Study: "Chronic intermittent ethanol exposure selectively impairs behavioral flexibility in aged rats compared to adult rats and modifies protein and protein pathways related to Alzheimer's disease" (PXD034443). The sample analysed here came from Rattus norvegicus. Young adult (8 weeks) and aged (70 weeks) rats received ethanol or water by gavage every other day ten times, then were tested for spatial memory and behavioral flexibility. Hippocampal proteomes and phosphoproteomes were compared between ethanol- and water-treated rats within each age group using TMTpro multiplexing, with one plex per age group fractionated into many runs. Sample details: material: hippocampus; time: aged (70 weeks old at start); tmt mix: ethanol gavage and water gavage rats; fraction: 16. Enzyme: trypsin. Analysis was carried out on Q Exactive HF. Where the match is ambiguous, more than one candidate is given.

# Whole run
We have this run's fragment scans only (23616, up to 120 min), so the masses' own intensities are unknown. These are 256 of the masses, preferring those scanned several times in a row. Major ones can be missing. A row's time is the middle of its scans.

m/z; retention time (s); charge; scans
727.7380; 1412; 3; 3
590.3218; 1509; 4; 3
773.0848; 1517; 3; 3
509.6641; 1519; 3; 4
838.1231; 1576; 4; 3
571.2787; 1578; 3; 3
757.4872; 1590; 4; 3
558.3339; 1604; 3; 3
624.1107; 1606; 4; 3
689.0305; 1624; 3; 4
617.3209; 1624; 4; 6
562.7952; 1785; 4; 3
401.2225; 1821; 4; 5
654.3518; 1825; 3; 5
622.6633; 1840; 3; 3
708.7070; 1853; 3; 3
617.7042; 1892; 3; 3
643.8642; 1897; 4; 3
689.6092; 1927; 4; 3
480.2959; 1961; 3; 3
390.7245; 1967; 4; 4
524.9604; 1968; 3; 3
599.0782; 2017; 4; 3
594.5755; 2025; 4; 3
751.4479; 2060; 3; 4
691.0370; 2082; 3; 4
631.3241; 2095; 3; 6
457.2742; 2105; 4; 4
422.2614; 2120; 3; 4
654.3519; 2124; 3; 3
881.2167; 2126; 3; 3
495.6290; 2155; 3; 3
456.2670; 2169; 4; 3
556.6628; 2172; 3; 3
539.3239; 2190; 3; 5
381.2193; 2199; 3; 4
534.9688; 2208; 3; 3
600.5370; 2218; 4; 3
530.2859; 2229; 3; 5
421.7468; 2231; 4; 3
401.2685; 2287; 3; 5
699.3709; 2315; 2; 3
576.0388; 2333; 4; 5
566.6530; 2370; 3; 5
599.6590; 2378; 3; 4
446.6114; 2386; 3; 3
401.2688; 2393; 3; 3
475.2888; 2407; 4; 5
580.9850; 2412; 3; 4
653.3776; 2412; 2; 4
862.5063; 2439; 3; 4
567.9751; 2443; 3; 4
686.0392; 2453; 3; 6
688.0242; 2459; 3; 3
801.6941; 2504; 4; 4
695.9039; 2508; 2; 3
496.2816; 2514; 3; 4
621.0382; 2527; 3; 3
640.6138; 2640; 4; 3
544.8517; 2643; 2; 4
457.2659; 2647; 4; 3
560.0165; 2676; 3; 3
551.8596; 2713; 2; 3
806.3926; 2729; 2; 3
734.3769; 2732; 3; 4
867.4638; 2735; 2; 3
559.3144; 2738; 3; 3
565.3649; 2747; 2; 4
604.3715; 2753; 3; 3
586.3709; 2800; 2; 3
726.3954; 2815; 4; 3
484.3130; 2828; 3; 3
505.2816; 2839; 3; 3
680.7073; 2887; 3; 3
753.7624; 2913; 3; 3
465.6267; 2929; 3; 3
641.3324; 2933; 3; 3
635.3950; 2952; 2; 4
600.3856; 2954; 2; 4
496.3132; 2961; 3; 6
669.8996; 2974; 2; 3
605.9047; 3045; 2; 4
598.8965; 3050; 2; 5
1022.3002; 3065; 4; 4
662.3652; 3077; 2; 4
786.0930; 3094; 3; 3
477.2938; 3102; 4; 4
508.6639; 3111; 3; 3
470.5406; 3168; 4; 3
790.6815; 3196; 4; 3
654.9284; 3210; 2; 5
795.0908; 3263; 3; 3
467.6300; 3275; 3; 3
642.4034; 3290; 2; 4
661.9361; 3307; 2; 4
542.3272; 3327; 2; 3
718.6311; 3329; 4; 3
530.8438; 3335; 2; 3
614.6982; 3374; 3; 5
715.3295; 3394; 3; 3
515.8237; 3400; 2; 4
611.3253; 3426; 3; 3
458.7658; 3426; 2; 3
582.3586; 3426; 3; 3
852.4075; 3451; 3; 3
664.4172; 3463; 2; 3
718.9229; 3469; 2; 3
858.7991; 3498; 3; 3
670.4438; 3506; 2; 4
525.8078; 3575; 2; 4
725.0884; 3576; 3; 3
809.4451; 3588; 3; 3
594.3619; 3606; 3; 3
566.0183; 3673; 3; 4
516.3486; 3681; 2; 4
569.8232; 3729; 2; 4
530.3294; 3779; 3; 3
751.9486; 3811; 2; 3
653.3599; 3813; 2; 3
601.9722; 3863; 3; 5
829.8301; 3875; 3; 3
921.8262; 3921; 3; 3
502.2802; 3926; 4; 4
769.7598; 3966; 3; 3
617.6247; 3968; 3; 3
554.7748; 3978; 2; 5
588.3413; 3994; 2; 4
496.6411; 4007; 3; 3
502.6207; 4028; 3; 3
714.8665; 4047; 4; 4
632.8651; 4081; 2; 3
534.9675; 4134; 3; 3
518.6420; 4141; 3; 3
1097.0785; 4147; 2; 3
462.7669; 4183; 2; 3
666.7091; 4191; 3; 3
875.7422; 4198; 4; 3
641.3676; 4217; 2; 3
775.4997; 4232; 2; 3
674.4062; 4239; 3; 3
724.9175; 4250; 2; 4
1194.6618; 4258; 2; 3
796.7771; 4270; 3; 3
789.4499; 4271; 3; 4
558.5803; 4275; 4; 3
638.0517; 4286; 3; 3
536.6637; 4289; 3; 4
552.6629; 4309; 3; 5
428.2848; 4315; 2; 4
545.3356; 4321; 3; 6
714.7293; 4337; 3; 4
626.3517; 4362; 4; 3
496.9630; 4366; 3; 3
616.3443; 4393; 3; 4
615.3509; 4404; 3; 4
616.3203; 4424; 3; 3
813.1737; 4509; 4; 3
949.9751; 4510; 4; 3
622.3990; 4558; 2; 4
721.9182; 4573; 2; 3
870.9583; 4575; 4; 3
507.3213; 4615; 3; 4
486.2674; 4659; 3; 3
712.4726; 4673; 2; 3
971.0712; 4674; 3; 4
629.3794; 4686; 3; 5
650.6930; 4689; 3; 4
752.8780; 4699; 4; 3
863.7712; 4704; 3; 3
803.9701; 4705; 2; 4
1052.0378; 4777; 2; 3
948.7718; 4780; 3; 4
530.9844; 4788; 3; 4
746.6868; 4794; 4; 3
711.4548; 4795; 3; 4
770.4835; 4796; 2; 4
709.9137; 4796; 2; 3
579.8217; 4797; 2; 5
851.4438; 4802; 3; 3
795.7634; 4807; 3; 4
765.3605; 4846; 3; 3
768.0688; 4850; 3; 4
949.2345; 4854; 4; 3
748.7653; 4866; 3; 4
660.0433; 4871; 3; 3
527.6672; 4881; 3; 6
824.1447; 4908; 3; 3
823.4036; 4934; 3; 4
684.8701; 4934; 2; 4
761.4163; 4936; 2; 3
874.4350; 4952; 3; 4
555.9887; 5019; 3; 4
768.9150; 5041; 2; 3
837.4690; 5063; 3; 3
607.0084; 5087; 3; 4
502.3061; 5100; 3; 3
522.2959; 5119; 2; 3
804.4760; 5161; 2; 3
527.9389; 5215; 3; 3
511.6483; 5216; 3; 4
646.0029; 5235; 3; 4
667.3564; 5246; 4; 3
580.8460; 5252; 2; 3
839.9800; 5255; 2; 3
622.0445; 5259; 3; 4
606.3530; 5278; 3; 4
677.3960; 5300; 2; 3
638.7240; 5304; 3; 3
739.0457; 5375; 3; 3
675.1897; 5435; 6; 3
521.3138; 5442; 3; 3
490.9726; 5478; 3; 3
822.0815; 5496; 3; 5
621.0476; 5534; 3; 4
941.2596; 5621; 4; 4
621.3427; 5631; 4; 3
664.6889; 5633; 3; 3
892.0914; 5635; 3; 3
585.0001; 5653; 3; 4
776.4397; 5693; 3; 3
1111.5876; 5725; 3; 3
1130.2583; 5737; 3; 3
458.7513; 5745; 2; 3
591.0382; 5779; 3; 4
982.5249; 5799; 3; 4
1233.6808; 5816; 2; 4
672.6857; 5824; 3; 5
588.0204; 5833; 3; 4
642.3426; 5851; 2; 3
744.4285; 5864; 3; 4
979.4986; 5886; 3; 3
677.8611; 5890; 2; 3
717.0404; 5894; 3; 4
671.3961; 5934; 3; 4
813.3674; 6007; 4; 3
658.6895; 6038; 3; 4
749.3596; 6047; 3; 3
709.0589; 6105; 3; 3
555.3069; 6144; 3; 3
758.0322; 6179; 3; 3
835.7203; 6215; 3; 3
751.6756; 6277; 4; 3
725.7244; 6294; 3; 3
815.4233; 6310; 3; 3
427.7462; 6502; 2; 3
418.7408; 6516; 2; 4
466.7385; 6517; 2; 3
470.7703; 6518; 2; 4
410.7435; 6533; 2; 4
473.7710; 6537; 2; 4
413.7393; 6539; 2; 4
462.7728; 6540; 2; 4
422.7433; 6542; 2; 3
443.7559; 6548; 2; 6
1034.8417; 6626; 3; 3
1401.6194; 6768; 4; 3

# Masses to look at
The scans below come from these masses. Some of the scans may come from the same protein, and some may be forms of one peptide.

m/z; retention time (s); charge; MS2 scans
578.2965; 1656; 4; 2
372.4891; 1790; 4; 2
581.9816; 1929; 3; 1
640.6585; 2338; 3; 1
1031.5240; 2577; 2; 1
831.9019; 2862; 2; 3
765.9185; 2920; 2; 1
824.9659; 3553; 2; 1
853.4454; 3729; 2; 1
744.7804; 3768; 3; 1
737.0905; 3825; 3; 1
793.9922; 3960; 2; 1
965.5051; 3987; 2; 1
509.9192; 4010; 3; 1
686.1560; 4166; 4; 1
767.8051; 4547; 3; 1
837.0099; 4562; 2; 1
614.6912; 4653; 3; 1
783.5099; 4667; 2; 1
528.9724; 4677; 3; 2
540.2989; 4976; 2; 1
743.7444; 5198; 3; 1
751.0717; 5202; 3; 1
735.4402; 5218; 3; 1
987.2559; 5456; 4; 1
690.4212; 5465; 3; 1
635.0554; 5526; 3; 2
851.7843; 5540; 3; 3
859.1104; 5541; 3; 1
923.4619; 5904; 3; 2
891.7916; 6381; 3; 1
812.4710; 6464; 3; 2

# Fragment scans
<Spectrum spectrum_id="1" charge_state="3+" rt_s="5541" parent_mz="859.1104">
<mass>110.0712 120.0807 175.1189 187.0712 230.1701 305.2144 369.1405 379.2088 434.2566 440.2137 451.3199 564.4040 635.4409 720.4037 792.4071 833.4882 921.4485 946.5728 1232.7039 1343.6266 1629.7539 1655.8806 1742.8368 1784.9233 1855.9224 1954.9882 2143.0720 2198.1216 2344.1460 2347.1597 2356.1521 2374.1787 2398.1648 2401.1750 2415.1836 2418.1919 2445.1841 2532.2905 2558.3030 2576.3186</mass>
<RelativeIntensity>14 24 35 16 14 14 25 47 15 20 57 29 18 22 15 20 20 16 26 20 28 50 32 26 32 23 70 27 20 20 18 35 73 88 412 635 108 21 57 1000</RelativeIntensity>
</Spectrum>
Likeliest peptide: (tmtpro)-ETQEETGIEASQLIVLEGFR plus a sodium ion in place of a proton (+21.982 Da), site not determined - low, 40%
Protein: Bis(5'-nucleosyl)-tetraphosphatase [asymmetrical] (Nudt2, Q6PEC0), if the peptide is right
Assigned peaks: 120.0807 -> imm. F; 175.1189 -> y1; 305.2144 -> tag ion; 379.2088 -> y3; 434.2566 -> b1; 720.4037 -> y6; 792.4071 -> b4; 833.4882 -> y7; 921.4485 -> b5; 946.5728 -> y8; 1232.7039 -> y11; 1343.6266 -> b9; 1629.7539 -> b12; 1742.8368 -> b13; 1855.9224 -> b14; 1954.9882 -> b15

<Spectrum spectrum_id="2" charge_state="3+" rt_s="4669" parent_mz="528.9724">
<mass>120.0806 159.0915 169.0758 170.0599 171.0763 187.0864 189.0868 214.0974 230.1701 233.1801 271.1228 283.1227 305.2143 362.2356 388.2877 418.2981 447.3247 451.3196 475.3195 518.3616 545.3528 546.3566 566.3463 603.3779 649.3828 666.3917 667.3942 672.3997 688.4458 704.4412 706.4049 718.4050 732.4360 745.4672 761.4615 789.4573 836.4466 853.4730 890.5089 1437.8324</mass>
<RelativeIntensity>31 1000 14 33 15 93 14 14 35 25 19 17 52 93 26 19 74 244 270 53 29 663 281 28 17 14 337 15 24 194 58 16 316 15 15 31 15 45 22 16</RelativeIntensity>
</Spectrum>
Likeliest peptide: (tmtpro)-GIAWWTDK(tmtpro) - high, 99%
Protein: Cell cycle control protein (Tmem30a, A0A0G2JXG3)
Assigned peaks: 159.0915 -> imm. W; 305.2143 -> tag ion; 362.2356 -> b1; 447.3247 -> a2; 451.3196 -> y1; 475.3195 -> b2; 518.3616 -> a3; 546.3566 -> b3; 566.3463 -> y2; 649.3828 -> y3-18; 667.3942 -> y3; 704.4412 -> a4; 732.4360 -> b4; 836.4466 -> y4-17; 853.4730 -> y4

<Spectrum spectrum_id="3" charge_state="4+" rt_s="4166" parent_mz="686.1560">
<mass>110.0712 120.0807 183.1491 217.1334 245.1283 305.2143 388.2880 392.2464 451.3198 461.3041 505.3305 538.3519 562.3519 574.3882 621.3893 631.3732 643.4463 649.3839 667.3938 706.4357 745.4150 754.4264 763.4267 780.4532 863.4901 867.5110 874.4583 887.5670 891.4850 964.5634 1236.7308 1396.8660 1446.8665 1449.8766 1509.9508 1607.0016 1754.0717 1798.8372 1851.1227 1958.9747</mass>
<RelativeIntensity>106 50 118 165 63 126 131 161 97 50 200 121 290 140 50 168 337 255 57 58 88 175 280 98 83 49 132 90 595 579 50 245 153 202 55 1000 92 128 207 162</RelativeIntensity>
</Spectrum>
Likeliest peptide: (tmtpro)-SIGSNQPFPIK(tmtpro)PLSESK(tmtpro) - high, 99%
Protein: Palmitoyltransferase (Zdhhc20, E9PT74)
Assigned peaks: 120.0807 -> imm. F; 217.1334 -> int(PF-28); 245.1283 -> int(PF); 305.2143 -> tag ion; 392.2464 -> b1; 451.3198 -> y1; 505.3305 -> b2; 538.3519 -> y2; 562.3519 -> b3; 621.3893 -> a4; 631.3732 -> b4-18; 643.4463 -> int(PIK(tmtpro)); 649.3839 -> b4; 667.3938 -> y3; 745.4150 -> b5-18; 754.4264 -> y4; 763.4267 -> b5; 863.4901 -> a6; 867.5110 -> y5; 874.4583 -> b6-17; 887.5670 -> int(PFPIK(tmtpro)); 891.4850 -> b6; 964.5634 -> y6; 1396.8660 -> y7; 1509.9508 -> y8; 1607.0016 -> y9; 1754.0717 -> y10; 1851.1227 -> y11

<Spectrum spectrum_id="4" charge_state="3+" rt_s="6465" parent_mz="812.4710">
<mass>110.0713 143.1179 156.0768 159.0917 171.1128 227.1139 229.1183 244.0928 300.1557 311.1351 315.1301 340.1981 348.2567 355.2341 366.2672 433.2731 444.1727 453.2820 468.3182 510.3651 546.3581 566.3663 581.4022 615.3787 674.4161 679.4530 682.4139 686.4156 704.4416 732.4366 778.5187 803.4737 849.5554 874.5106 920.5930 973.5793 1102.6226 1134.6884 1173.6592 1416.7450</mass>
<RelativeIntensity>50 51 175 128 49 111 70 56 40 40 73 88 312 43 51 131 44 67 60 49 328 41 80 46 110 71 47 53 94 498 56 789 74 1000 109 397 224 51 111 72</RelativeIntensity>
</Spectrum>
Likeliest peptide: (tmtpro)-QLWAAVEAQDVAAVLLLLAH - high, 99%
Protein: Arf-GAP with GTPase, ANK repeat and PH domain-containing protein 2 (Agap2, Q8CGU4)
Assigned peaks: 110.0713 -> imm. H; 143.1179 -> int(AV-28); 156.0768 -> y1; 159.0917 -> imm. W; 171.1128 -> int(AV); 227.1139 -> y2; 229.1183 -> int(VE); 244.0928 -> int(QD); 300.1557 -> int(AVE); 315.1301 -> int(AQD); 340.1981 -> y3; 355.2341 -> int(AAVL); 433.2731 -> b1; 444.1727 -> int(EAQD); 453.2820 -> y4; 546.3581 -> b2; 566.3663 -> y5; 679.4530 -> y6; 704.4416 -> a3; 732.4366 -> b3; 778.5187 -> y7; 803.4737 -> b4; 849.5554 -> y8; 874.5106 -> b5; 920.5930 -> y9; 973.5793 -> b6; 1102.6226 -> b7; 1134.6884 -> y11; 1173.6592 -> b8; 1416.7450 -> b10

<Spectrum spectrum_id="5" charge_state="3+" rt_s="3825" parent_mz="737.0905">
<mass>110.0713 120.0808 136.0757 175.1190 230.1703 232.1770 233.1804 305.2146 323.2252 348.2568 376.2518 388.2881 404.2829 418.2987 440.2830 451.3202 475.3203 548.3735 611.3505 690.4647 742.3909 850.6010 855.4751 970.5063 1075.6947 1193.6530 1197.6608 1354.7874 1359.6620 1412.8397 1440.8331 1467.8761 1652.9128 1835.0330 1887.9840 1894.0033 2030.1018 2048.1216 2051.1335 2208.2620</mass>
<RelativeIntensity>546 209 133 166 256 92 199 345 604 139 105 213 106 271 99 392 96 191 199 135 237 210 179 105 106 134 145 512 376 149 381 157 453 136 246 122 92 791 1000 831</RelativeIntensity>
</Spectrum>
Likeliest peptide: (tmtpro)-LK(tmtpro)PEYDIMC(cam)K(tmtpro) - high, 99%
Protein: Obg-like ATPase 1 (Ola1, A0JPJ7)
Assigned peaks: 136.0757 -> imm. Y; 305.2146 -> tag ion; 418.2987 -> b1; 451.3202 -> y1; 611.3505 -> y2; 742.3909 -> y3; 850.6010 -> b2; 855.4751 -> y4; 970.5063 -> y5; 1354.7874 -> b6; 1359.6620 -> y8; 1467.8761 -> b7

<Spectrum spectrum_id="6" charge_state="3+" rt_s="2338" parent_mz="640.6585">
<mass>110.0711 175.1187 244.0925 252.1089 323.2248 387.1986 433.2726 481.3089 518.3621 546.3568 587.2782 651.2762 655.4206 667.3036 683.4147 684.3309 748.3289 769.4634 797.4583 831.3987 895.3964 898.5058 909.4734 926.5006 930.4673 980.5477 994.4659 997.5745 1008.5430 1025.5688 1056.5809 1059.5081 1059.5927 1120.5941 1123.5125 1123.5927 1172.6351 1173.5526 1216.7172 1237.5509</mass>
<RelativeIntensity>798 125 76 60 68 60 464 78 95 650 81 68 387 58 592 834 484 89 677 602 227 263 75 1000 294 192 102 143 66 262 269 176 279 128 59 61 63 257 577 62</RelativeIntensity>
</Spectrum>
Likeliest peptide: (tmtpro)-QLHNEVFPAEM(ox)ER - high, 99%
Protein: KIAA1549 homolog (Kiaa1549, D3Z9D0)
Assigned peaks: 110.0711 -> imm. H; 175.1187 -> y1; 244.0925 -> int(NE); 252.1089 -> int(HN); 387.1986 -> y3-64; 433.2726 -> b1; 518.3621 -> a2; 546.3568 -> b2; 587.2782 -> y5-64; 651.2762 -> y5; 655.4206 -> a3; 683.4147 -> b3; 684.3309 -> y6-64; 748.3289 -> y6; 769.4634 -> a4; 797.4583 -> b4; 831.3987 -> y7-64; 895.3964 -> y7; 898.5058 -> a5; 909.4734 -> b5-17; 926.5006 -> b5; 930.4673 -> y8-64; 994.4659 -> y8; 997.5745 -> a6; 1008.5430 -> b6-17; 1025.5688 -> b6; 1059.5081 -> y9-64; 1123.5125 -> y9; 1172.6351 -> b7; 1173.5526 -> y10-64; 1237.5509 -> y10

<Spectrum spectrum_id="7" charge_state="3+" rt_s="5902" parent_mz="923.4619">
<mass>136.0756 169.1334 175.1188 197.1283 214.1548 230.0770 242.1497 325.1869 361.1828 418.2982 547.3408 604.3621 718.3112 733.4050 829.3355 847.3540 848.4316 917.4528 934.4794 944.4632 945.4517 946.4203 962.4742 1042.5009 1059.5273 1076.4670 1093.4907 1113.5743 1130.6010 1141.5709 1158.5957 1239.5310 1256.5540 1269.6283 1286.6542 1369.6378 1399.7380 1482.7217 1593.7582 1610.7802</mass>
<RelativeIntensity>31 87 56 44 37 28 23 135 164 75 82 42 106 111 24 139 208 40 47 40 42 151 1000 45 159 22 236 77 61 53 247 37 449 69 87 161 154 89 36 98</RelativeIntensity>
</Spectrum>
Likeliest peptide: (tmtpro)-LEGEDNPVQLIYFVENQDGER - high, 99%
Protein: KIAA1549 homolog (Kiaa1549, D3Z9D0)
Assigned peaks: 136.0756 -> imm. Y; 169.1334 -> int(PV-28); 175.1188 -> y1; 197.1283 -> int(PV); 214.1548 -> int(QL-28); 230.0770 -> int(DN); 242.1497 -> int(QL); 325.1869 -> int(PVQ); 361.1828 -> y3; 418.2982 -> b1; 547.3408 -> b2; 604.3621 -> b3; 718.3112 -> y6; 733.4050 -> b4; 829.3355 -> y7-18; 847.3540 -> y7; 848.4316 -> b5; 917.4528 -> prec-18^3; 934.4794 -> a6; 944.4632 -> b6-18; 945.4517 -> b6-17; 946.4203 -> y8; 962.4742 -> b6; 1042.5009 -> b7-17; 1059.5273 -> b7; 1076.4670 -> y9-17; 1093.4907 -> y9; 1130.6010 -> a8; 1141.5709 -> b8-17; 1158.5957 -> b8; 1239.5310 -> y10-17; 1256.5540 -> y10; 1269.6283 -> b9-17; 1286.6542 -> b9; 1369.6378 -> y11; 1399.7380 -> b10; 1482.7217 -> y12; 1593.7582 -> y13-17; 1610.7802 -> y13

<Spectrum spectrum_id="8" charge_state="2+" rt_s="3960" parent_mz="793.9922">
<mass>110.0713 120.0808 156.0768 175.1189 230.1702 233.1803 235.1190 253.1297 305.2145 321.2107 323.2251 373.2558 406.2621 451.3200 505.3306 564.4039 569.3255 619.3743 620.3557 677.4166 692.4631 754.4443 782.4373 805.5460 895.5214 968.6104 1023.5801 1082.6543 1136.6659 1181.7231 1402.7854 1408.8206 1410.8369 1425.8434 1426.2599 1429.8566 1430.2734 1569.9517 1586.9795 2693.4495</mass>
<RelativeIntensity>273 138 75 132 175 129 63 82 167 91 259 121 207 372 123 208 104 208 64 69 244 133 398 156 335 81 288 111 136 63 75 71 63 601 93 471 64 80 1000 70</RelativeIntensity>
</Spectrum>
Likeliest peptide: (tmtpro)-TVNYIQLK(tmtpro) - high, 99%
Protein: Twinfilin actin-binding protein 2 (Twf2, A0A8I6A2H9)
Assigned peaks: 305.2145 -> tag ion; 406.2621 -> b1; 451.3200 -> y1; 505.3306 -> b2; 564.4039 -> y2; 619.3743 -> b3; 692.4631 -> y3; 754.4443 -> a4; 782.4373 -> b4; 805.5460 -> y4; 895.5214 -> b5; 968.6104 -> y5; 1023.5801 -> b6; 1082.6543 -> y6; 1136.6659 -> b7; 1181.7231 -> y7; 1586.9795 -> prec

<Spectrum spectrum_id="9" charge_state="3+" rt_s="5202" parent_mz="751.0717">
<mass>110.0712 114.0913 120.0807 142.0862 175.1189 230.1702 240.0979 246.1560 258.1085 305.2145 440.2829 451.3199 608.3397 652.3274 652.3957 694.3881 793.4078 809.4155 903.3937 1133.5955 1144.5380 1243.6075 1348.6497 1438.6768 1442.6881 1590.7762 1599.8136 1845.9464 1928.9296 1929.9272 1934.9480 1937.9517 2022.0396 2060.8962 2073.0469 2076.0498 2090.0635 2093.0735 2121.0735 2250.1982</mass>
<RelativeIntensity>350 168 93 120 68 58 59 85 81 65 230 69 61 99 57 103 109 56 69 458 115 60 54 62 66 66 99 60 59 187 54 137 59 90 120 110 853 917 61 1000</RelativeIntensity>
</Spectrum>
Likeliest peptide: no reliable match

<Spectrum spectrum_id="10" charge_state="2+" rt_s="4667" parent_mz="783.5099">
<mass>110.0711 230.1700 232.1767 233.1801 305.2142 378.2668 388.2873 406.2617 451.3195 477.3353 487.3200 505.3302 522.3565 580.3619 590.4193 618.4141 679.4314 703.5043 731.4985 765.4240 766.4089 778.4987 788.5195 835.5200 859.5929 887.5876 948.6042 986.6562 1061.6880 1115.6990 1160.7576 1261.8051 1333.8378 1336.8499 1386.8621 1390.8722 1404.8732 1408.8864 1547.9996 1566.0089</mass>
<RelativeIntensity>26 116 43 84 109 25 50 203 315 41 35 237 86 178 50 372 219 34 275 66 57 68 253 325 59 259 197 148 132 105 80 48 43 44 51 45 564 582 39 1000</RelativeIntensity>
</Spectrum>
Likeliest peptide: (tmtpro)-TVLLGVVEK(tmtpro) - high, 99%
Protein: KIAA1549 homolog (Kiaa1549, D3Z9D0)
Assigned peaks: 305.2142 -> tag ion; 378.2668 -> a1; 406.2617 -> b1; 451.3195 -> y1; 477.3353 -> a2; 487.3200 -> b2-18; 505.3302 -> b2; 580.3619 -> y2; 590.4193 -> a3; 618.4141 -> b3; 679.4314 -> y3; 703.5043 -> a4; 731.4985 -> b4; 778.4987 -> y4; 788.5195 -> b5; 835.5200 -> y5; 859.5929 -> a6; 887.5876 -> b6; 948.6042 -> y6; 986.6562 -> b7; 1061.6880 -> y7; 1115.6990 -> b8; 1160.7576 -> y8; 1566.0089 -> prec

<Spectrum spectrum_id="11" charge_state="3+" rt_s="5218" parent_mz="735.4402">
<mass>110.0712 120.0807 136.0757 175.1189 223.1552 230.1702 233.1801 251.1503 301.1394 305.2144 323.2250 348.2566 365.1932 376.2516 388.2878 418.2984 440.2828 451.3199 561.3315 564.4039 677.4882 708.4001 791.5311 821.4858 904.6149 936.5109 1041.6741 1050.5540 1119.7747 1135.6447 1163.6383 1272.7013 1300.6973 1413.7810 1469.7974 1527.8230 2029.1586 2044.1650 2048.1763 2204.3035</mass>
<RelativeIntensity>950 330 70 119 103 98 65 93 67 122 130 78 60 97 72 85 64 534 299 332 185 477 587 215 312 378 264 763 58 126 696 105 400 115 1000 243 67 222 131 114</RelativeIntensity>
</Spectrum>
Likeliest peptide: (tmtpro)-AGQFLDNIHINLLK(tmtpro) - high, 99%
Protein: UDP-glucose glycoprotein glucosyltransferase 2 (ENSRNOG00000063112, A0A8I6AAP2)
Assigned peaks: 110.0712 -> imm. H; 120.0807 -> imm. F; 223.1552 -> int(IH-28); 251.1503 -> int(IH); 305.2144 -> tag ion; 348.2566 -> a1; 365.1932 -> int(NIH); 376.2516 -> b1; 451.3199 -> y1; 561.3315 -> b3; 564.4039 -> y2; 677.4882 -> y3; 708.4001 -> b4; 791.5311 -> y4; 821.4858 -> b5; 904.6149 -> y5; 936.5109 -> b6; 1041.6741 -> y6; 1050.5540 -> b7; 1135.6447 -> a8; 1163.6383 -> b8; 1272.7013 -> a9; 1300.6973 -> b9; 1413.7810 -> b10; 1527.8230 -> b11; 2204.3035 -> prec

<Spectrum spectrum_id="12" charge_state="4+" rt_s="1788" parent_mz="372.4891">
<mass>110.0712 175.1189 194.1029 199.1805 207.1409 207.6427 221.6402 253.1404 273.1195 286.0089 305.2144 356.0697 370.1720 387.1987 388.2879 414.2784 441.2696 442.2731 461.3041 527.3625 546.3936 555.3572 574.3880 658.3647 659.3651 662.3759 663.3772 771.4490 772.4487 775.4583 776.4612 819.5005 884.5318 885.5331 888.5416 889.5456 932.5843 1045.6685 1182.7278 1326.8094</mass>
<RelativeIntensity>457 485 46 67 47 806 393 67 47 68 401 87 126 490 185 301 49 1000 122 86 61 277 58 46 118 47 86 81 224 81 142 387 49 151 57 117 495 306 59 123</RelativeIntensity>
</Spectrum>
Likeliest peptide: (tmtpro)-HLLK(tmtpro)PDR - fairly high, 90%; (tmtpro)-HLIK(tmtpro)PDR - very low, 10%
I/L variants: identical fragment masses.
Protein: Arf-GAP with GTPase, ANK repeat and PH domain-containing protein 2 (Agap2, Q8CGU4) (or a close relative)
Assigned peaks (first sequence): 110.0712 -> imm. H; 175.1189 -> y1; 194.1029 -> y3^2; 221.6402 -> b1^2; 273.1195 -> y2-17; 305.2144 -> tag ion; 370.1720 -> y3-17; 387.1987 -> y3; 414.2784 -> a1; 442.2731 -> b1; 527.3625 -> a2; 546.3936 -> int(LK(tmtpro)); 555.3572 -> b2; 819.5005 -> y4; 932.5843 -> y5; 1045.6685 -> y6

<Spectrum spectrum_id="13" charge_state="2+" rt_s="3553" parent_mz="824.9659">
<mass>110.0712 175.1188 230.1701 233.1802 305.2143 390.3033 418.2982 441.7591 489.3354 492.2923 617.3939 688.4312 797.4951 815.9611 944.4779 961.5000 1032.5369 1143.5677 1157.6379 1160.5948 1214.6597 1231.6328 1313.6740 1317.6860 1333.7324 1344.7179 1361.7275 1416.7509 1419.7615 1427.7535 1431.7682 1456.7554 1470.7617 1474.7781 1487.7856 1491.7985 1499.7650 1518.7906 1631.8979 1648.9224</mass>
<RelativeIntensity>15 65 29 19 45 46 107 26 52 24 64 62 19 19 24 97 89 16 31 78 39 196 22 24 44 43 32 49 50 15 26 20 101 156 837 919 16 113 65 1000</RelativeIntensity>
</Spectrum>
Likeliest peptide: (tmtpro)-LAQAHGFQGFLR - high, 99%
Protein: Spectrin beta chain, non-erythrocytic 2 (Sptbn2, Q9QWN8)
Assigned peaks: 110.0712 -> imm. H; 175.1188 -> y1; 305.2143 -> tag ion; 390.3033 -> a1; 418.2982 -> b1; 441.7591 -> b6^2; 489.3354 -> b2; 492.2923 -> y4; 617.3939 -> b3; 688.4312 -> b4; 815.9611 -> prec-18^2; 944.4779 -> y8-17; 961.5000 -> y8; 1032.5369 -> y9; 1143.5677 -> y10-17; 1157.6379 -> b8; 1160.5948 -> y10; 1214.6597 -> b9; 1231.6328 -> y11; 1333.7324 -> a10; 1361.7275 -> b10; 1648.9224 -> prec

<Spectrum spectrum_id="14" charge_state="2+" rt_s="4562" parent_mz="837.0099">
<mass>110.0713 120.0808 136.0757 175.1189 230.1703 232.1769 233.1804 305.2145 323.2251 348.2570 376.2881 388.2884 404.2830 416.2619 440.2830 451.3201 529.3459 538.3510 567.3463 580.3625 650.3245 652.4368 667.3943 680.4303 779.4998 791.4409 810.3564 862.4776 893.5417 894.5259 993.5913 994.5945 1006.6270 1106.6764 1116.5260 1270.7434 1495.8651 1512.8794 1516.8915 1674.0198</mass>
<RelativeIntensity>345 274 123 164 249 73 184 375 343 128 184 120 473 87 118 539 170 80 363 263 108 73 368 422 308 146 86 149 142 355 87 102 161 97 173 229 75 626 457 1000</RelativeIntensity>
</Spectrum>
Likeliest peptide: (tmtpro)-VYLVNLSEK(tmtpro) - high, 99%
Protein: Obg-like ATPase 1 (Ola1, A0JPJ7)
Assigned peaks: 136.0757 -> imm. Y; 305.2145 -> tag ion; 376.2881 -> a1; 404.2830 -> b1; 451.3201 -> y1; 567.3463 -> b2; 580.3625 -> y2; 652.4368 -> a3; 667.3943 -> y3; 680.4303 -> b3; 779.4998 -> b4; 893.5417 -> b5; 894.5259 -> y5; 993.5913 -> y6; 994.5945 -> y6 M+1; 1006.6270 -> b6; 1106.6764 -> y7

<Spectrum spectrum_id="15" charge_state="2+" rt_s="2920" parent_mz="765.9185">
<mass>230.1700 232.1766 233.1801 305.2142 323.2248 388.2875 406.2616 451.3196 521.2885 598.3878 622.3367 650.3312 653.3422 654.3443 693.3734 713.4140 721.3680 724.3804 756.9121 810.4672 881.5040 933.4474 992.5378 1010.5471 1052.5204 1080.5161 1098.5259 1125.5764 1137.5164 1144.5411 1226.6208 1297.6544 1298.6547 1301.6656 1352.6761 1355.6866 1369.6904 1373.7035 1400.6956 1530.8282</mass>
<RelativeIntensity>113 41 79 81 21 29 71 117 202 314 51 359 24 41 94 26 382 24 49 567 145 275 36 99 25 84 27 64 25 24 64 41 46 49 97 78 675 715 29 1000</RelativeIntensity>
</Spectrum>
Likeliest peptide: (tmtpro)-TDEAPDFK(tmtpro) - high, 99%
Protein: Intersectin-1 (Itsn1, Q9WVE9)
Assigned peaks: 305.2142 -> tag ion; 406.2616 -> b1; 451.3196 -> y1; 521.2885 -> b2; 598.3878 -> y2; 622.3367 -> a3; 650.3312 -> b3; 693.3734 -> a4; 713.4140 -> y3; 721.3680 -> b4; 756.9121 -> prec-18^2; 810.4672 -> y4; 881.5040 -> y5; 933.4474 -> b6; 992.5378 -> y6-18; 1010.5471 -> y6; 1052.5204 -> a7; 1080.5161 -> b7; 1125.5764 -> y7; 1530.8282 -> prec

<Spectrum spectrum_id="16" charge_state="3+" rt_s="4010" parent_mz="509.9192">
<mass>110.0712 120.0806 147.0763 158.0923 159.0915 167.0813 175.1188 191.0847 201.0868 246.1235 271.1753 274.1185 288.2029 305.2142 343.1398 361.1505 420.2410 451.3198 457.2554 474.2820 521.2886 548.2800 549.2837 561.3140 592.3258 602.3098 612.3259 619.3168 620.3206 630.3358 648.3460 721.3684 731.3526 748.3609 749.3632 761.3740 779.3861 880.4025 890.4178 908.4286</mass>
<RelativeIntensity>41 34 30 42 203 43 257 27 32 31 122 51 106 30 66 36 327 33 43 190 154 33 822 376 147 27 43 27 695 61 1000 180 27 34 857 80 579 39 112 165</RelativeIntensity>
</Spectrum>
Likeliest peptide: (tmtpro)-DEAEMSSWLR - high, 99%
Protein: Spectrin beta chain, non-erythrocytic 2 (Sptbn2, Q9QWN8)
Assigned peaks: 158.0923 -> y1-17; 159.0915 -> imm. W; 175.1188 -> y1; 201.0868 -> int(EA); 246.1235 -> int(SW-28); 271.1753 -> y2-17; 274.1185 -> int(SW); 288.2029 -> y2; 305.2142 -> tag ion; 343.1398 -> int(SSW-18); 361.1505 -> int(SSW); 420.2410 -> b1; 457.2554 -> y3-17; 474.2820 -> y3; 521.2886 -> a2; 549.2837 -> b2; 561.3140 -> y4; 592.3258 -> a3; 602.3098 -> b3-18; 620.3206 -> b3; 630.3358 -> y5-18; 648.3460 -> y5; 721.3684 -> a4; 731.3526 -> b4-18; 749.3632 -> b4; 761.3740 -> y6-18; 779.3861 -> y6; 880.4025 -> b5; 890.4178 -> y7-18; 908.4286 -> y7

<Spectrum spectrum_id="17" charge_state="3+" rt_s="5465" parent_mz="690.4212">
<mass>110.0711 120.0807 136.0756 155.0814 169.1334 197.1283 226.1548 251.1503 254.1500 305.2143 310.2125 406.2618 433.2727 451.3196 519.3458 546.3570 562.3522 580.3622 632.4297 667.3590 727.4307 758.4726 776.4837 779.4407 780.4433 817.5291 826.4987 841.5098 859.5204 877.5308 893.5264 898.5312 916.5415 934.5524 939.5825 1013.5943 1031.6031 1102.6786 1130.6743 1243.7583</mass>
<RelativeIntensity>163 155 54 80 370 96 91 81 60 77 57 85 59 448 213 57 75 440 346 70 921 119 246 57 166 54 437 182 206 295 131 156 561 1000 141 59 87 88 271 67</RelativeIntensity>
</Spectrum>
Likeliest peptide: (tmtpro)-TILGSTGPVLVFEK(tmtpro) - high, 99%
Protein: Sodium-driven chloride bicarbonate exchanger (Slc4a10, Q80ZA5) (or a close relative)
Assigned peaks: 120.0807 -> imm. F; 155.0814 -> int(GP); 169.1334 -> int(PV-28); 197.1283 -> int(PV); 254.1500 -> int(GPV); 305.2143 -> tag ion; 310.2125 -> int(PVL); 406.2618 -> b1; 451.3196 -> y1; 519.3458 -> b2; 562.3522 -> y2-18; 580.3622 -> y2; 632.4297 -> b3; 727.4307 -> y3; 758.4726 -> b5-18; 776.4837 -> b5; 826.4987 -> y4; 859.5204 -> b6-18; 877.5308 -> b6; 916.5415 -> b7-18; 934.5524 -> b7; 939.5825 -> y5; 1013.5943 -> b8-18; 1031.6031 -> b8; 1102.6786 -> a9; 1130.6743 -> b9; 1243.7583 -> b10

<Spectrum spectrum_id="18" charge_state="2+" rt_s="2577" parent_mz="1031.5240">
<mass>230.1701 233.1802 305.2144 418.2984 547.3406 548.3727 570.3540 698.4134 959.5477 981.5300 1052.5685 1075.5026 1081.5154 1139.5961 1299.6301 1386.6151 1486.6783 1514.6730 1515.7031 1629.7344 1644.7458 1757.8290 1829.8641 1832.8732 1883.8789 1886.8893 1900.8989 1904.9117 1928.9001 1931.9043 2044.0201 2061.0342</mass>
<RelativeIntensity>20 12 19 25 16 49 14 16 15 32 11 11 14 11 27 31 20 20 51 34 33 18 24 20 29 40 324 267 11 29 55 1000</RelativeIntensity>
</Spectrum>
Likeliest peptide: (tmtpro)-LESEC(cam)SAPGEQPK(tmtpro) and a sodium ion in place of a proton (+21.982 Da), position not fixed by the fragments - low, 40%
Protein: Sodium-driven chloride bicarbonate exchanger (Slc4a10, Q80ZA5) (or a close relative), if the peptide is right
Assigned peaks: 305.2144 -> tag ion; 418.2984 -> b1; 547.3406 -> b2; 548.3727 -> y2; 981.5300 -> y6; 1052.5685 -> y7; 1081.5154 -> b7; 1139.5961 -> y8; 1299.6301 -> y9; 1386.6151 -> b10; 1486.6783 -> a11; 1514.6730 -> b11; 1515.7031 -> y11; 1644.7458 -> y12

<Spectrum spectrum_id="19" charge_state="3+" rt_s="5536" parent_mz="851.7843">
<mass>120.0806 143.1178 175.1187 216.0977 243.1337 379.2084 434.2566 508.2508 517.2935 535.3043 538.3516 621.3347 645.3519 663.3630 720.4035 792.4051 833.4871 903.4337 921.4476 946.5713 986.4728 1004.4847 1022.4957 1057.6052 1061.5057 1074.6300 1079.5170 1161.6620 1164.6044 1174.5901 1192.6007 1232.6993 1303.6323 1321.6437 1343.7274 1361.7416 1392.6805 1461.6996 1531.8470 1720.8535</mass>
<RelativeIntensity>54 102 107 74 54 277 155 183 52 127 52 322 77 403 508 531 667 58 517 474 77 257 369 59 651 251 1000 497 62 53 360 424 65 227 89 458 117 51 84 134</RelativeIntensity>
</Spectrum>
Likeliest peptide: (tmtpro)-ETQEETGIEASQLIVLEGFR - high, 99%
Protein: Bis(5'-nucleosyl)-tetraphosphatase [asymmetrical] (Nudt2, Q6PEC0)
Assigned peaks: 120.0806 -> imm. F; 175.1187 -> y1; 216.0977 -> int(SQ); 243.1337 -> int(IE); 379.2084 -> y3; 434.2566 -> b1; 508.2508 -> y4; 517.2935 -> b2-18; 535.3043 -> b2; 621.3347 -> y5; 645.3519 -> b3-18; 663.3630 -> b3; 720.4035 -> y6; 792.4051 -> b4; 833.4871 -> y7; 903.4337 -> b5-18; 921.4476 -> b5; 946.5713 -> y8; 1004.4847 -> b6-18; 1022.4957 -> b6; 1057.6052 -> y9-17; 1061.5057 -> b7-18; 1074.6300 -> y9; 1079.5170 -> b7; 1161.6620 -> y10; 1164.6044 -> a8; 1174.5901 -> b8-18; 1192.6007 -> b8; 1232.6993 -> y11; 1303.6323 -> b9-18; 1321.6437 -> b9; 1343.7274 -> y12-18; 1361.7416 -> y12; 1392.6805 -> b10; 1461.6996 -> b11-18; 1531.8470 -> y14; 1720.8535 -> b13

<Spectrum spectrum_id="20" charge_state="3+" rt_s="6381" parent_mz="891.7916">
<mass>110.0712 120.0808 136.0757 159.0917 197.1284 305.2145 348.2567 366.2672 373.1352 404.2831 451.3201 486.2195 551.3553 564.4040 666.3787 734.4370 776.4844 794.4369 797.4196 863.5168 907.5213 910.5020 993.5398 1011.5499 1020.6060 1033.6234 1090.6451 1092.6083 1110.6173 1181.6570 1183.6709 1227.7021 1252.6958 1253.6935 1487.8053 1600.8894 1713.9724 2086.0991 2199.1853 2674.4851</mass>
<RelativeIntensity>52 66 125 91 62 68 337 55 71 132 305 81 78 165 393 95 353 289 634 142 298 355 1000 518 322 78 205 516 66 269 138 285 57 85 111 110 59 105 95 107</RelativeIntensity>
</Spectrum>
Likeliest peptide: (tmtpro)-VFQDLLYLMDWM(ox)AEM(ox)K(tmtpro) - low, 40%; (tmtpro)-VFQDLLYLM(ox)DWM(ox)AEMK(tmtpro) - very low, 25%; (tmtpro)-VFQDLLYLM(ox)DWMAEM(ox)K(tmtpro) - very low, 20%
Too few site-determining ions to place the modification firmly.
Protein: Spectrin beta chain, non-erythrocytic 2 (Sptbn2, Q9QWN8)
Assigned peaks (first sequence): 120.0808 -> imm. F; 136.0757 -> imm. Y; 159.0917 -> imm. W; 305.2145 -> tag ion; 404.2831 -> b1; 451.3201 -> y1; 551.3553 -> b2; 734.4370 -> y4-64; 794.4369 -> b4; 907.5213 -> b5; 1020.6060 -> b6; 1183.6709 -> b7

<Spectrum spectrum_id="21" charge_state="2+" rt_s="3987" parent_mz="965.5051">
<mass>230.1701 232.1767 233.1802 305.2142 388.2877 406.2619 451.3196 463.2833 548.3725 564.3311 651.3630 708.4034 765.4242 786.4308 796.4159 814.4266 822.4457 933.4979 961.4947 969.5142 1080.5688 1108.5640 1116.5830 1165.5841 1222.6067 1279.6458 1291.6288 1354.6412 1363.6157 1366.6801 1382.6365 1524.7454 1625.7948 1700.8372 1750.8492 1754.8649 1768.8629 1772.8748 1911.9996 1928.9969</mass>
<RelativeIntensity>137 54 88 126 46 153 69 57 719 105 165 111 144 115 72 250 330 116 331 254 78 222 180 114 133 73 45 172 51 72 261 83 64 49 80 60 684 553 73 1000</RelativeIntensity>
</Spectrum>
Likeliest peptide: (tmtpro)-TGTSYFFGGC(cam)PK(tmtpro) - high, 99%
Protein: Contactin-associated protein 1 (Cntnap1, P97846)
Assigned peaks: 305.2142 -> tag ion; 406.2619 -> b1; 451.3196 -> y1; 463.2833 -> b2; 548.3725 -> y2; 564.3311 -> b3; 651.3630 -> b4; 708.4034 -> y3; 765.4242 -> y4; 786.4308 -> a5; 796.4159 -> b5-18; 814.4266 -> b5; 822.4457 -> y5; 933.4979 -> a6; 961.4947 -> b6; 969.5142 -> y6; 1080.5688 -> a7; 1108.5640 -> b7; 1116.5830 -> y7; 1165.5841 -> b8; 1222.6067 -> b9; 1279.6458 -> y8; 1354.6412 -> a10; 1366.6801 -> y9; 1382.6365 -> b10; 1524.7454 -> y11

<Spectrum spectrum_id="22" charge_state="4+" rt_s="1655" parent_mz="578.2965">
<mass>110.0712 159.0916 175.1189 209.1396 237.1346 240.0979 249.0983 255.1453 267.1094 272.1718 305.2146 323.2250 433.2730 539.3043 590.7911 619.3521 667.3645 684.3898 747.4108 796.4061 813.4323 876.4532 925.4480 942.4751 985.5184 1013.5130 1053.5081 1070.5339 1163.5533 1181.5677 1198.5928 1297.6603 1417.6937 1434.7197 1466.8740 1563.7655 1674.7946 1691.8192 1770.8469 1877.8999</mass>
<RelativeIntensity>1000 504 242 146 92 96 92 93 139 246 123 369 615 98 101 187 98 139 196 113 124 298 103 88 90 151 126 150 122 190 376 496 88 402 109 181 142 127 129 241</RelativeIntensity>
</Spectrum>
Likeliest peptide: (tmtpro)-QWQEHVQQEEQQRPR - high, 99%
Protein: Intersectin-1 (Itsn1, Q9WVE9)
Assigned peaks: 110.0712 -> imm. H; 159.0916 -> imm. W; 175.1189 -> y1; 209.1396 -> int(HV-28); 237.1346 -> int(HV); 249.0983 -> int(EH-18); 255.1453 -> y2-17; 267.1094 -> int(EH); 272.1718 -> y2; 305.2146 -> tag ion; 433.2730 -> b1; 539.3043 -> y4-17; 590.7911 -> y9-18^2; 619.3521 -> b2; 667.3645 -> y5-17; 684.3898 -> y5; 747.4108 -> b3; 796.4061 -> y6-17; 813.4323 -> y6; 876.4532 -> b4; 925.4480 -> y7-17; 942.4751 -> y7; 985.5184 -> a5; 1013.5130 -> b5; 1053.5081 -> y8-17; 1070.5339 -> y8; 1181.5677 -> y9-17; 1198.5928 -> y9; 1297.6603 -> y10; 1417.6937 -> y11-17; 1434.7197 -> y11; 1563.7655 -> y12; 1674.7946 -> y13-17; 1691.8192 -> y13; 1877.8999 -> y14

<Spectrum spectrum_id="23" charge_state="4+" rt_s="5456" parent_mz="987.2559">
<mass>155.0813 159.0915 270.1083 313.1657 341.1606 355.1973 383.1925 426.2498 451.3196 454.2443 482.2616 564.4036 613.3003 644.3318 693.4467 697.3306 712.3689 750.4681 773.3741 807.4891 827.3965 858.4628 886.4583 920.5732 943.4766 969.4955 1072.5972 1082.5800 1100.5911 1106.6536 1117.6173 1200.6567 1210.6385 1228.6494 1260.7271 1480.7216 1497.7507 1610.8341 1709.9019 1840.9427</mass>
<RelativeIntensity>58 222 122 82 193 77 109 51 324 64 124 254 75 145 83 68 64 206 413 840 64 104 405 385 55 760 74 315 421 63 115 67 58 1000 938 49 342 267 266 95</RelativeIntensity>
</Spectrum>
Likeliest peptide: (tmtpro)-SHDEITIQPGDIVMVDESQTGEPGWLGGELK(tmtpro) - high, 99%
Protein: Intersectin-1 (Itsn1, Q9WVE9)
Assigned peaks: 155.0813 -> int(PG); 159.0915 -> imm. W; 270.1083 -> int(PGD); 341.1606 -> int(PGW); 383.1925 -> int(PGDI); 451.3196 -> y1; 454.2443 -> int(PGWL); 482.2616 -> int(PGDIV); 564.4036 -> y2; 613.3003 -> int(PGDIVM); 644.3318 -> b3; 693.4467 -> y3; 750.4681 -> y4; 773.3741 -> b4; 807.4891 -> y5; 858.4628 -> a5; 886.4583 -> b5; 920.5732 -> y6; 969.4955 -> b6-18; 1072.5972 -> a7; 1082.5800 -> b7-18; 1100.5911 -> b7; 1106.6536 -> y7; 1200.6567 -> a8; 1210.6385 -> b8-18; 1228.6494 -> b8; 1260.7271 -> y9; 1480.7216 -> b11-17; 1497.7507 -> b11; 1610.8341 -> b12; 1709.9019 -> b13; 1840.9427 -> b14

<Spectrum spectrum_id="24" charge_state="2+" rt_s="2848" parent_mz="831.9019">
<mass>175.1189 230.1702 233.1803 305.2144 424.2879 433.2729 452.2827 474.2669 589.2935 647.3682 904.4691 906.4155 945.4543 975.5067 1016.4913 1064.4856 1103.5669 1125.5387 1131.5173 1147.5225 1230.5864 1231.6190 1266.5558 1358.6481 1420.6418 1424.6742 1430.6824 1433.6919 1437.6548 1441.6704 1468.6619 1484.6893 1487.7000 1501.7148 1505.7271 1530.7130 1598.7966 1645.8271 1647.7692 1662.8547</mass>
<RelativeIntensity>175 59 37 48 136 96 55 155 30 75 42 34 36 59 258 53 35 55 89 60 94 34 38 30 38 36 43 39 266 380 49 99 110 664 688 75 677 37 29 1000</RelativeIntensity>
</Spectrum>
Likeliest peptide: (tmtpro)-FM(ox)GTSTEDALDR - fairly high, 90%
Protein: Sodium/hydrogen exchanger 6 (Slc9a6, D3ZJ86)
Assigned peaks: 175.1189 -> y1; 305.2144 -> tag ion; 424.2879 -> a1; 452.2827 -> b1; 474.2669 -> y4; 589.2935 -> y5; 906.4155 -> y8; 1064.4856 -> y10; 1125.5387 -> b8-64; 1147.5225 -> y11-64
Further peaks fit a co-eluting peptide: (tmtpro)-QVDADAAQQWAR (2+), giving 647.3682 -> b3; 904.4691 -> b6; 945.4543 -> y8; 975.5067 -> b7; 1016.4913 -> y9; 1103.5669 -> b8; 1131.5173 -> y10; 1230.5864 -> y11; 1231.6190 -> b9

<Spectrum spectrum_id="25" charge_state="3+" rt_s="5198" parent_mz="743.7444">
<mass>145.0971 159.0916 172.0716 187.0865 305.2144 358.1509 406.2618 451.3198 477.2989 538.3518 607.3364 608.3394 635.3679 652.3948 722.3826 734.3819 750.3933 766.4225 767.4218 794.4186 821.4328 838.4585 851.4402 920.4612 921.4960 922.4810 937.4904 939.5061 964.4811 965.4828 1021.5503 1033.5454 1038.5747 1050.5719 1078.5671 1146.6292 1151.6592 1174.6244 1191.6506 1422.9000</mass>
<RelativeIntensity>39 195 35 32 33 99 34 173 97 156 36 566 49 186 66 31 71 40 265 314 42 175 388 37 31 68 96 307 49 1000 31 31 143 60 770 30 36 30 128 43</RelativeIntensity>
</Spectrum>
Likeliest peptide: (tmtpro)-TAMWGNLLVTADNSK(tmtpro) - high, 99%
Protein: Sodium-driven chloride bicarbonate exchanger (Slc4a10, Q80ZA5)
Assigned peaks: 159.0916 -> imm. W; 172.0716 -> int(GN); 305.2144 -> tag ion; 358.1509 -> int(WGN); 406.2618 -> b1; 451.3198 -> y1; 477.2989 -> b2; 538.3518 -> y2; 608.3394 -> b3; 635.3679 -> y3-17; 652.3948 -> y3; 750.3933 -> y4-17; 766.4225 -> a4; 767.4218 -> y4; 794.4186 -> b4; 821.4328 -> y5-17; 838.4585 -> y5; 851.4402 -> b5; 921.4960 -> y6-18; 922.4810 -> y6-17; 937.4904 -> a6; 939.5061 -> y6; 965.4828 -> b6; 1021.5503 -> y7-17; 1038.5747 -> y7; 1050.5719 -> a7; 1078.5671 -> b7; 1151.6592 -> y8; 1174.6244 -> b8-17; 1191.6506 -> b8

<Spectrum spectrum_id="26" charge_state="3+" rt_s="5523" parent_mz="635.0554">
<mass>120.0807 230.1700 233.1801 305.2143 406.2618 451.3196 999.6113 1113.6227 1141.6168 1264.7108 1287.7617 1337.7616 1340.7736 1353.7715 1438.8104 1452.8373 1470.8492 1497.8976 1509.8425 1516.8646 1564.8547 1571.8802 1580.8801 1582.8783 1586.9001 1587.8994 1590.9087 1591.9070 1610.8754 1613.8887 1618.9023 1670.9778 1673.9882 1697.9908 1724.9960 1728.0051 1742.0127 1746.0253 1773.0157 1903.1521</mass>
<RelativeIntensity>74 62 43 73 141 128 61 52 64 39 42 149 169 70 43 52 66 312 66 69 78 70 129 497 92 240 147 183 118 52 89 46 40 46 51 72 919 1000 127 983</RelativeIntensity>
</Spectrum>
Likeliest peptide: (tmtpro)-TPIFLNEVLVK(tmtpro) with a sodium ion in place of a proton (+21.982 Da); the site is not settled - low, 40%
Protein: Intersectin-1 (Itsn1, Q9WVE9), if the peptide is right
Assigned peaks: 120.0807 -> imm. F; 305.2143 -> tag ion; 406.2618 -> b1; 451.3196 -> y1; 1113.6227 -> a7; 1141.6168 -> b7; 1287.7617 -> y8; 1353.7715 -> b9; 1452.8373 -> b10; 1497.8976 -> y10; 1903.1521 -> prec

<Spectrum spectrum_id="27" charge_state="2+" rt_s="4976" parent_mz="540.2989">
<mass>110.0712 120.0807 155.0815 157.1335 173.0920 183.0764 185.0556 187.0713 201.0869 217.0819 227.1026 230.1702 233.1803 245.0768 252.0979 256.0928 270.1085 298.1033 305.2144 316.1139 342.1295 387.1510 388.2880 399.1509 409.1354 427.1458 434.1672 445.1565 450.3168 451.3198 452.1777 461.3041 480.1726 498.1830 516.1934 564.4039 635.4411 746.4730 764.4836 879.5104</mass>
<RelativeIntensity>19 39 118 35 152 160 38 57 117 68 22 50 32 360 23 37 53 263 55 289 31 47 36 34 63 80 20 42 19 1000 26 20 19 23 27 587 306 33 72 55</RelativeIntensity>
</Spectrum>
Likeliest peptide: (ac)-ASDAELK(tmtpro) - low, 55%; (ac)-ADSAELK(tmtpro) - very low, 20%
The peaks leave doubt about the order of one residue pair.
Assigned peaks (first sequence): 173.0920 -> a2; 183.0764 -> b2-18; 187.0713 -> int(DA); 201.0869 -> b2; 298.1033 -> b3-18; 305.2144 -> tag ion; 316.1139 -> b3; 387.1510 -> b4; 451.3198 -> y1; 498.1830 -> b5-18; 516.1934 -> b5; 564.4039 -> y2; 746.4730 -> y4-18; 764.4836 -> y4; 879.5104 -> y5

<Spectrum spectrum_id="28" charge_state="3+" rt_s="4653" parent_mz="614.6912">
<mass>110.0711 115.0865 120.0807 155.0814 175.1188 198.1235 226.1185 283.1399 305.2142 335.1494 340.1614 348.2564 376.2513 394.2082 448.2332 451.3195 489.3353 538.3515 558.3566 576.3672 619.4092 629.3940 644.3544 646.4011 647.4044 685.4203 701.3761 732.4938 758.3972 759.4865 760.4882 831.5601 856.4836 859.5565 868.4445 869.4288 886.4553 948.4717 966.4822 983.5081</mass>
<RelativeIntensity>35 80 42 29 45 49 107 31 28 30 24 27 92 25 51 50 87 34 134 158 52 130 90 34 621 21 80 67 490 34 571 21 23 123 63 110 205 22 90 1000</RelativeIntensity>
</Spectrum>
Likeliest peptide: (tmtpro)-AISALVPQGGPVLC(cam)R - high, 99%
Protein: Metastasis-associated protein MTA1 (Mta1, Q62599)
Assigned peaks: 155.0814 -> int(GP); 175.1188 -> y1; 198.1235 -> int(PQ-28); 226.1185 -> int(PQ); 283.1399 -> int(PQG); 305.2142 -> tag ion; 335.1494 -> y2; 340.1614 -> int(PQGG); 348.2564 -> a1; 376.2513 -> b1; 448.2332 -> y3; 489.3353 -> b2; 558.3566 -> b3-18; 576.3672 -> b3; 619.4092 -> a4; 629.3940 -> b4-18; 644.3544 -> y5; 647.4044 -> b4; 701.3761 -> y6; 732.4938 -> a5; 758.3972 -> y7; 760.4882 -> b5; 831.5601 -> a6; 859.5565 -> b6; 869.4288 -> y8-17; 886.4553 -> y8; 966.4822 -> y9-17; 983.5081 -> y9

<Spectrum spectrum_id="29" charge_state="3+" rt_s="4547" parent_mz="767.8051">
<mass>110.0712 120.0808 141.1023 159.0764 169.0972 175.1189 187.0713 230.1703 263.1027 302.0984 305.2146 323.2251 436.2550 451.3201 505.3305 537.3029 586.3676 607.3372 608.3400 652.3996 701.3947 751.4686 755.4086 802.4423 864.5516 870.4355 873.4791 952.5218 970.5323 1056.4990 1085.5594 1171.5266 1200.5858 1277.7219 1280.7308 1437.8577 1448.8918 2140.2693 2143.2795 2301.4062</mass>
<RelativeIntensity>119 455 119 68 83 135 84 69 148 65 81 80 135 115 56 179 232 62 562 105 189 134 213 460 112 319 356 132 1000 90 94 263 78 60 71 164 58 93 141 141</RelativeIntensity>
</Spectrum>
Likeliest peptide: (tmtpro)-SIFVLPNDDLK(tmtpro)K(tmtpro) - fairly high, 90%
Protein: Bromodomain PHD finger transcription factor (Bptf, A0A8I5ZVH2)
Assigned peaks: 120.0808 -> imm. F; 305.2146 -> tag ion; 451.3201 -> y1; 505.3305 -> b2; 652.3996 -> b3; 751.4686 -> b4; 864.5516 -> b5; 1437.8577 -> y7; 2301.4062 -> prec

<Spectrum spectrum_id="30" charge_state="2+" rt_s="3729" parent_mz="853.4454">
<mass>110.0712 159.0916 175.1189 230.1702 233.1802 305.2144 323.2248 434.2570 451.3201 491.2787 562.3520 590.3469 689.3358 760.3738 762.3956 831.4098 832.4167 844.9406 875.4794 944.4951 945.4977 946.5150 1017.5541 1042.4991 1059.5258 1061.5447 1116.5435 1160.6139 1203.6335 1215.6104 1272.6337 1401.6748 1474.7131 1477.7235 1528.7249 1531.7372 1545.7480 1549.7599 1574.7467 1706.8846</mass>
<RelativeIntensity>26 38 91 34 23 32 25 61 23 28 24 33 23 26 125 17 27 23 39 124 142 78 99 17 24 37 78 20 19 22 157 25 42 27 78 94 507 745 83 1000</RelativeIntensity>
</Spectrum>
Likeliest peptide: (tmtpro)-EGVGDIAAWQAER - high, 99%
Protein: Selenoprotein O (Selenoo, B2GVA1)
Assigned peaks: 159.0916 -> imm. W; 175.1189 -> y1; 305.2144 -> tag ion; 434.2570 -> b1; 491.2787 -> b2; 562.3520 -> a3; 590.3469 -> b3; 689.3358 -> y5; 760.3738 -> y6; 762.3956 -> b5; 831.4098 -> y7; 875.4794 -> b6; 944.4951 -> y8; 945.4977 -> y8 M+1; 946.5150 -> b7; 1017.5541 -> b8; 1042.4991 -> y9-17; 1059.5258 -> y9; 1116.5435 -> y10; 1203.6335 -> b9; 1215.6104 -> y11; 1272.6337 -> y12

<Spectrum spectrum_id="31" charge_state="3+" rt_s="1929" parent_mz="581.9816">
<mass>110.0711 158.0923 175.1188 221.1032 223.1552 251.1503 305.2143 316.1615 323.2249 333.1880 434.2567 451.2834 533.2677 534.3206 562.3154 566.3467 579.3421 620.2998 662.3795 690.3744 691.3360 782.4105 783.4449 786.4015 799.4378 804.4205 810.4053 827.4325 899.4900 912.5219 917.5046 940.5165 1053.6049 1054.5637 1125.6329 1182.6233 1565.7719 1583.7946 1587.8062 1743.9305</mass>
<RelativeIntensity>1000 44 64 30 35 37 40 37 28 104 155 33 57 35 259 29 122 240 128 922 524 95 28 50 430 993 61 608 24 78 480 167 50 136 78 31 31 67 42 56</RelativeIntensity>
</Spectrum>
Likeliest peptide: (tmtpro)-EQQHLLASAETGR - high, 99%
Protein: Spectrin beta chain, non-erythrocytic 2 (Sptbn2, Q9QWN8)
Assigned peaks: 110.0711 -> imm. H; 158.0923 -> y1-17; 175.1188 -> y1; 223.1552 -> int(HL-28); 251.1503 -> int(HL); 305.2143 -> tag ion; 316.1615 -> y3-17; 333.1880 -> y3; 434.2567 -> b1; 533.2677 -> y5; 534.3206 -> a2; 562.3154 -> b2; 620.2998 -> y6; 662.3795 -> a3; 690.3744 -> b3; 691.3360 -> y7; 799.4378 -> a4; 804.4205 -> y8; 810.4053 -> b4-17; 827.4325 -> b4; 899.4900 -> y9-18; 912.5219 -> a5; 917.5046 -> y9; 940.5165 -> b5; 1053.6049 -> b6; 1054.5637 -> y10; 1182.6233 -> y11; 1743.9305 -> prec

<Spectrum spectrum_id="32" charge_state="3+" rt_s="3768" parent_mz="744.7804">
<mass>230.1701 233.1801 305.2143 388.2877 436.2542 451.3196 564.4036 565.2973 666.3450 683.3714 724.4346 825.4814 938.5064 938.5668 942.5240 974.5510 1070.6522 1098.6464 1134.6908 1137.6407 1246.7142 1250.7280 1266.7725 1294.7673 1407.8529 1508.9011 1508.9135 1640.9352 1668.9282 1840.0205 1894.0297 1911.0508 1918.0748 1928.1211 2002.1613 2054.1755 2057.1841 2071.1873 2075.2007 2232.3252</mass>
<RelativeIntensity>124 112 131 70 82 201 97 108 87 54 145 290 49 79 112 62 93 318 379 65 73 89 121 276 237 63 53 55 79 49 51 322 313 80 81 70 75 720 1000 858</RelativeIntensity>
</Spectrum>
Likeliest peptide: (tmtpro)-METK(tmtpro)PVITC(cam)LK(tmtpro) - high, 99%
Protein: Tetraspanin (Tspan7, A0A9K3Y7X8)
Assigned peaks: 305.2143 -> tag ion; 436.2542 -> b1; 451.3196 -> y1; 564.4036 -> y2; 565.2973 -> b2; 666.3450 -> b3; 724.4346 -> y3; 825.4814 -> y4; 938.5668 -> y5; 1070.6522 -> a4; 1098.6464 -> b4; 1134.6908 -> y7; 1266.7725 -> a6; 1294.7673 -> b6; 1407.8529 -> b7; 1508.9011 -> b8; 1640.9352 -> a9; 1668.9282 -> b9; 2232.3252 -> prec

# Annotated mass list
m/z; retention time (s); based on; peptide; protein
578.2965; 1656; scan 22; (tmtpro)-QWQEHVQQEEQQRPR; Itsn1
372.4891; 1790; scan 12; (tmtpro)-HLLK(tmtpro)PDR; Agap2 (or a close relative)
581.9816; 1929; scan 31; (tmtpro)-EQQHLLASAETGR; Sptbn2
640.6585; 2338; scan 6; (tmtpro)-QLHNEVFPAEM(ox)ER; KIAA1549 homolog (D3Z9D0)
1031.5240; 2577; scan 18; (tmtpro)-LESEC(cam)SAPGEQPK(tmtpro) with a sodium ion in place of a proton (+21.982 Da) (unlocalised) (only a guess); Slc4a10 (or a close relative), if the peptide is right
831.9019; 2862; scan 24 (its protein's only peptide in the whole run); (tmtpro)-FM(ox)GTSTEDALDR; Slc9a6 (rests on one peptide)
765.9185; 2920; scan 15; (tmtpro)-TDEAPDFK(tmtpro); Itsn1
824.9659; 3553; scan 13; (tmtpro)-LAQAHGFQGFLR; Sptbn2
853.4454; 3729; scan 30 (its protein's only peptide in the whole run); (tmtpro)-EGVGDIAAWQAER; Selenoo (rests on one peptide)
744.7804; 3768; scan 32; (tmtpro)-METK(tmtpro)PVITC(cam)LK(tmtpro); Tspan7
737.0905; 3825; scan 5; (tmtpro)-LK(tmtpro)PEYDIMC(cam)K(tmtpro); Ola1
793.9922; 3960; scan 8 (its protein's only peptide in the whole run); (tmtpro)-TVNYIQLK(tmtpro); Twf2 (rests on one peptide)
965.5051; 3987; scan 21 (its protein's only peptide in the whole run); (tmtpro)-TGTSYFFGGC(cam)PK(tmtpro); Cntnap1 (rests on one peptide)
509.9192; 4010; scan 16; (tmtpro)-DEAEMSSWLR; Sptbn2
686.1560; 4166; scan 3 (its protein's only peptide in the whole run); (tmtpro)-SIGSNQPFPIK(tmtpro)PLSESK(tmtpro); Zdhhc20 (rests on one peptide)
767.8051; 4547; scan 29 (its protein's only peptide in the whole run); (tmtpro)-SIFVLPNDDLK(tmtpro)K(tmtpro); Bptf (rests on one peptide)
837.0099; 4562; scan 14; (tmtpro)-VYLVNLSEK(tmtpro); Ola1
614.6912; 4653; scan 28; (tmtpro)-AISALVPQGGPVLC(cam)R; Mta1
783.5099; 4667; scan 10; (tmtpro)-TVLLGVVEK(tmtpro); KIAA1549 homolog (D3Z9D0)
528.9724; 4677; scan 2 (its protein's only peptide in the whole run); (tmtpro)-GIAWWTDK(tmtpro); Tmem30a (rests on one peptide)
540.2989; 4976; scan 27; (ac)-ASDAELK(tmtpro) (uncertain); -
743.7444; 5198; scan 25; (tmtpro)-TAMWGNLLVTADNSK(tmtpro); Slc4a10
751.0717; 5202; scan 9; not assigned; -
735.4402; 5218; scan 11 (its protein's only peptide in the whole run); (tmtpro)-AGQFLDNIHINLLK(tmtpro); UDP-glucose glycoprotein glucosyltransferase 2 (A0A8I6AAP2) (rests on one peptide)
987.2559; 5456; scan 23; (tmtpro)-SHDEITIQPGDIVMVDESQTGEPGWLGGELK(tmtpro); Itsn1
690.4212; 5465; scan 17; (tmtpro)-TILGSTGPVLVFEK(tmtpro); Slc4a10 (or a close relative)
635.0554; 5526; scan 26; (tmtpro)-TPIFLNEVLVK(tmtpro) and a sodium ion in place of a proton (+21.982 Da), position not fixed by the fragments (only a guess); Itsn1, if the peptide is right
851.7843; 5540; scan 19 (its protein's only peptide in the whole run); (tmtpro)-ETQEETGIEASQLIVLEGFR; Nudt2 (rests on one peptide)
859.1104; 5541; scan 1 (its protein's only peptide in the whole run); (tmtpro)-ETQEETGIEASQLIVLEGFR, carrying a sodium ion in place of a proton (+21.982 Da) at an undetermined site (only a guess); Nudt2, if the peptide is right (rests on one peptide)
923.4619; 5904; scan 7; (tmtpro)-LEGEDNPVQLIYFVENQDGER; KIAA1549 homolog (D3Z9D0)
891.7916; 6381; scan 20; (tmtpro)-VFQDLLYLMDWM(ox)AEM(ox)K(tmtpro) (site uncertain); Sptbn2
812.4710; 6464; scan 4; (tmtpro)-QLWAAVEAQDVAAVLLLLAH; Agap2

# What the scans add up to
- Scans 4 and 12: 2 peptides of Arf-GAP with GTPase, ANK repeat and PH domain-containing protein 2 (Agap2, Q8CGU4). These scans cover residues 789-795 and 1051-1070 of its 1186 residues. 1 of the peptides could also come from a close relative.
- Scans 5 and 14: 2 peptides of Obg-like ATPase 1 (Ola1, A0JPJ7). These scans cover residues 179-188 and 226-234 of its 396 residues.
- Scans 6, 7 and 10: 3 peptides of KIAA1549 homolog (Kiaa1549, D3Z9D0). These scans cover residues 1159-1180 and 1216-1236 of its 1937 residues.
- Scans 13, 16, 20 and 31: 4 peptides of Spectrin beta chain, non-erythrocytic 2 (Sptbn2, Q9QWN8). These scans cover residues 536-551, 659-671, 1168-1179 and 2312-2321 of its 2388 residues.
- Scans 15, 22 and 23: 3 peptides of Intersectin-1 (Itsn1, Q9WVE9). These scans cover residues 658-672, 752-782 and 1339-1346 of its 1713 residues. Scan 26 may belong here too.
- Scans 17 and 25: 2 peptides of Sodium-driven chloride bicarbonate exchanger (Slc4a10, Q80ZA5). These scans cover residues 563-576 and 1090-1104 of its 1117 residues. 1 of the peptides could also come from a close relative. Scan 18 may belong here too.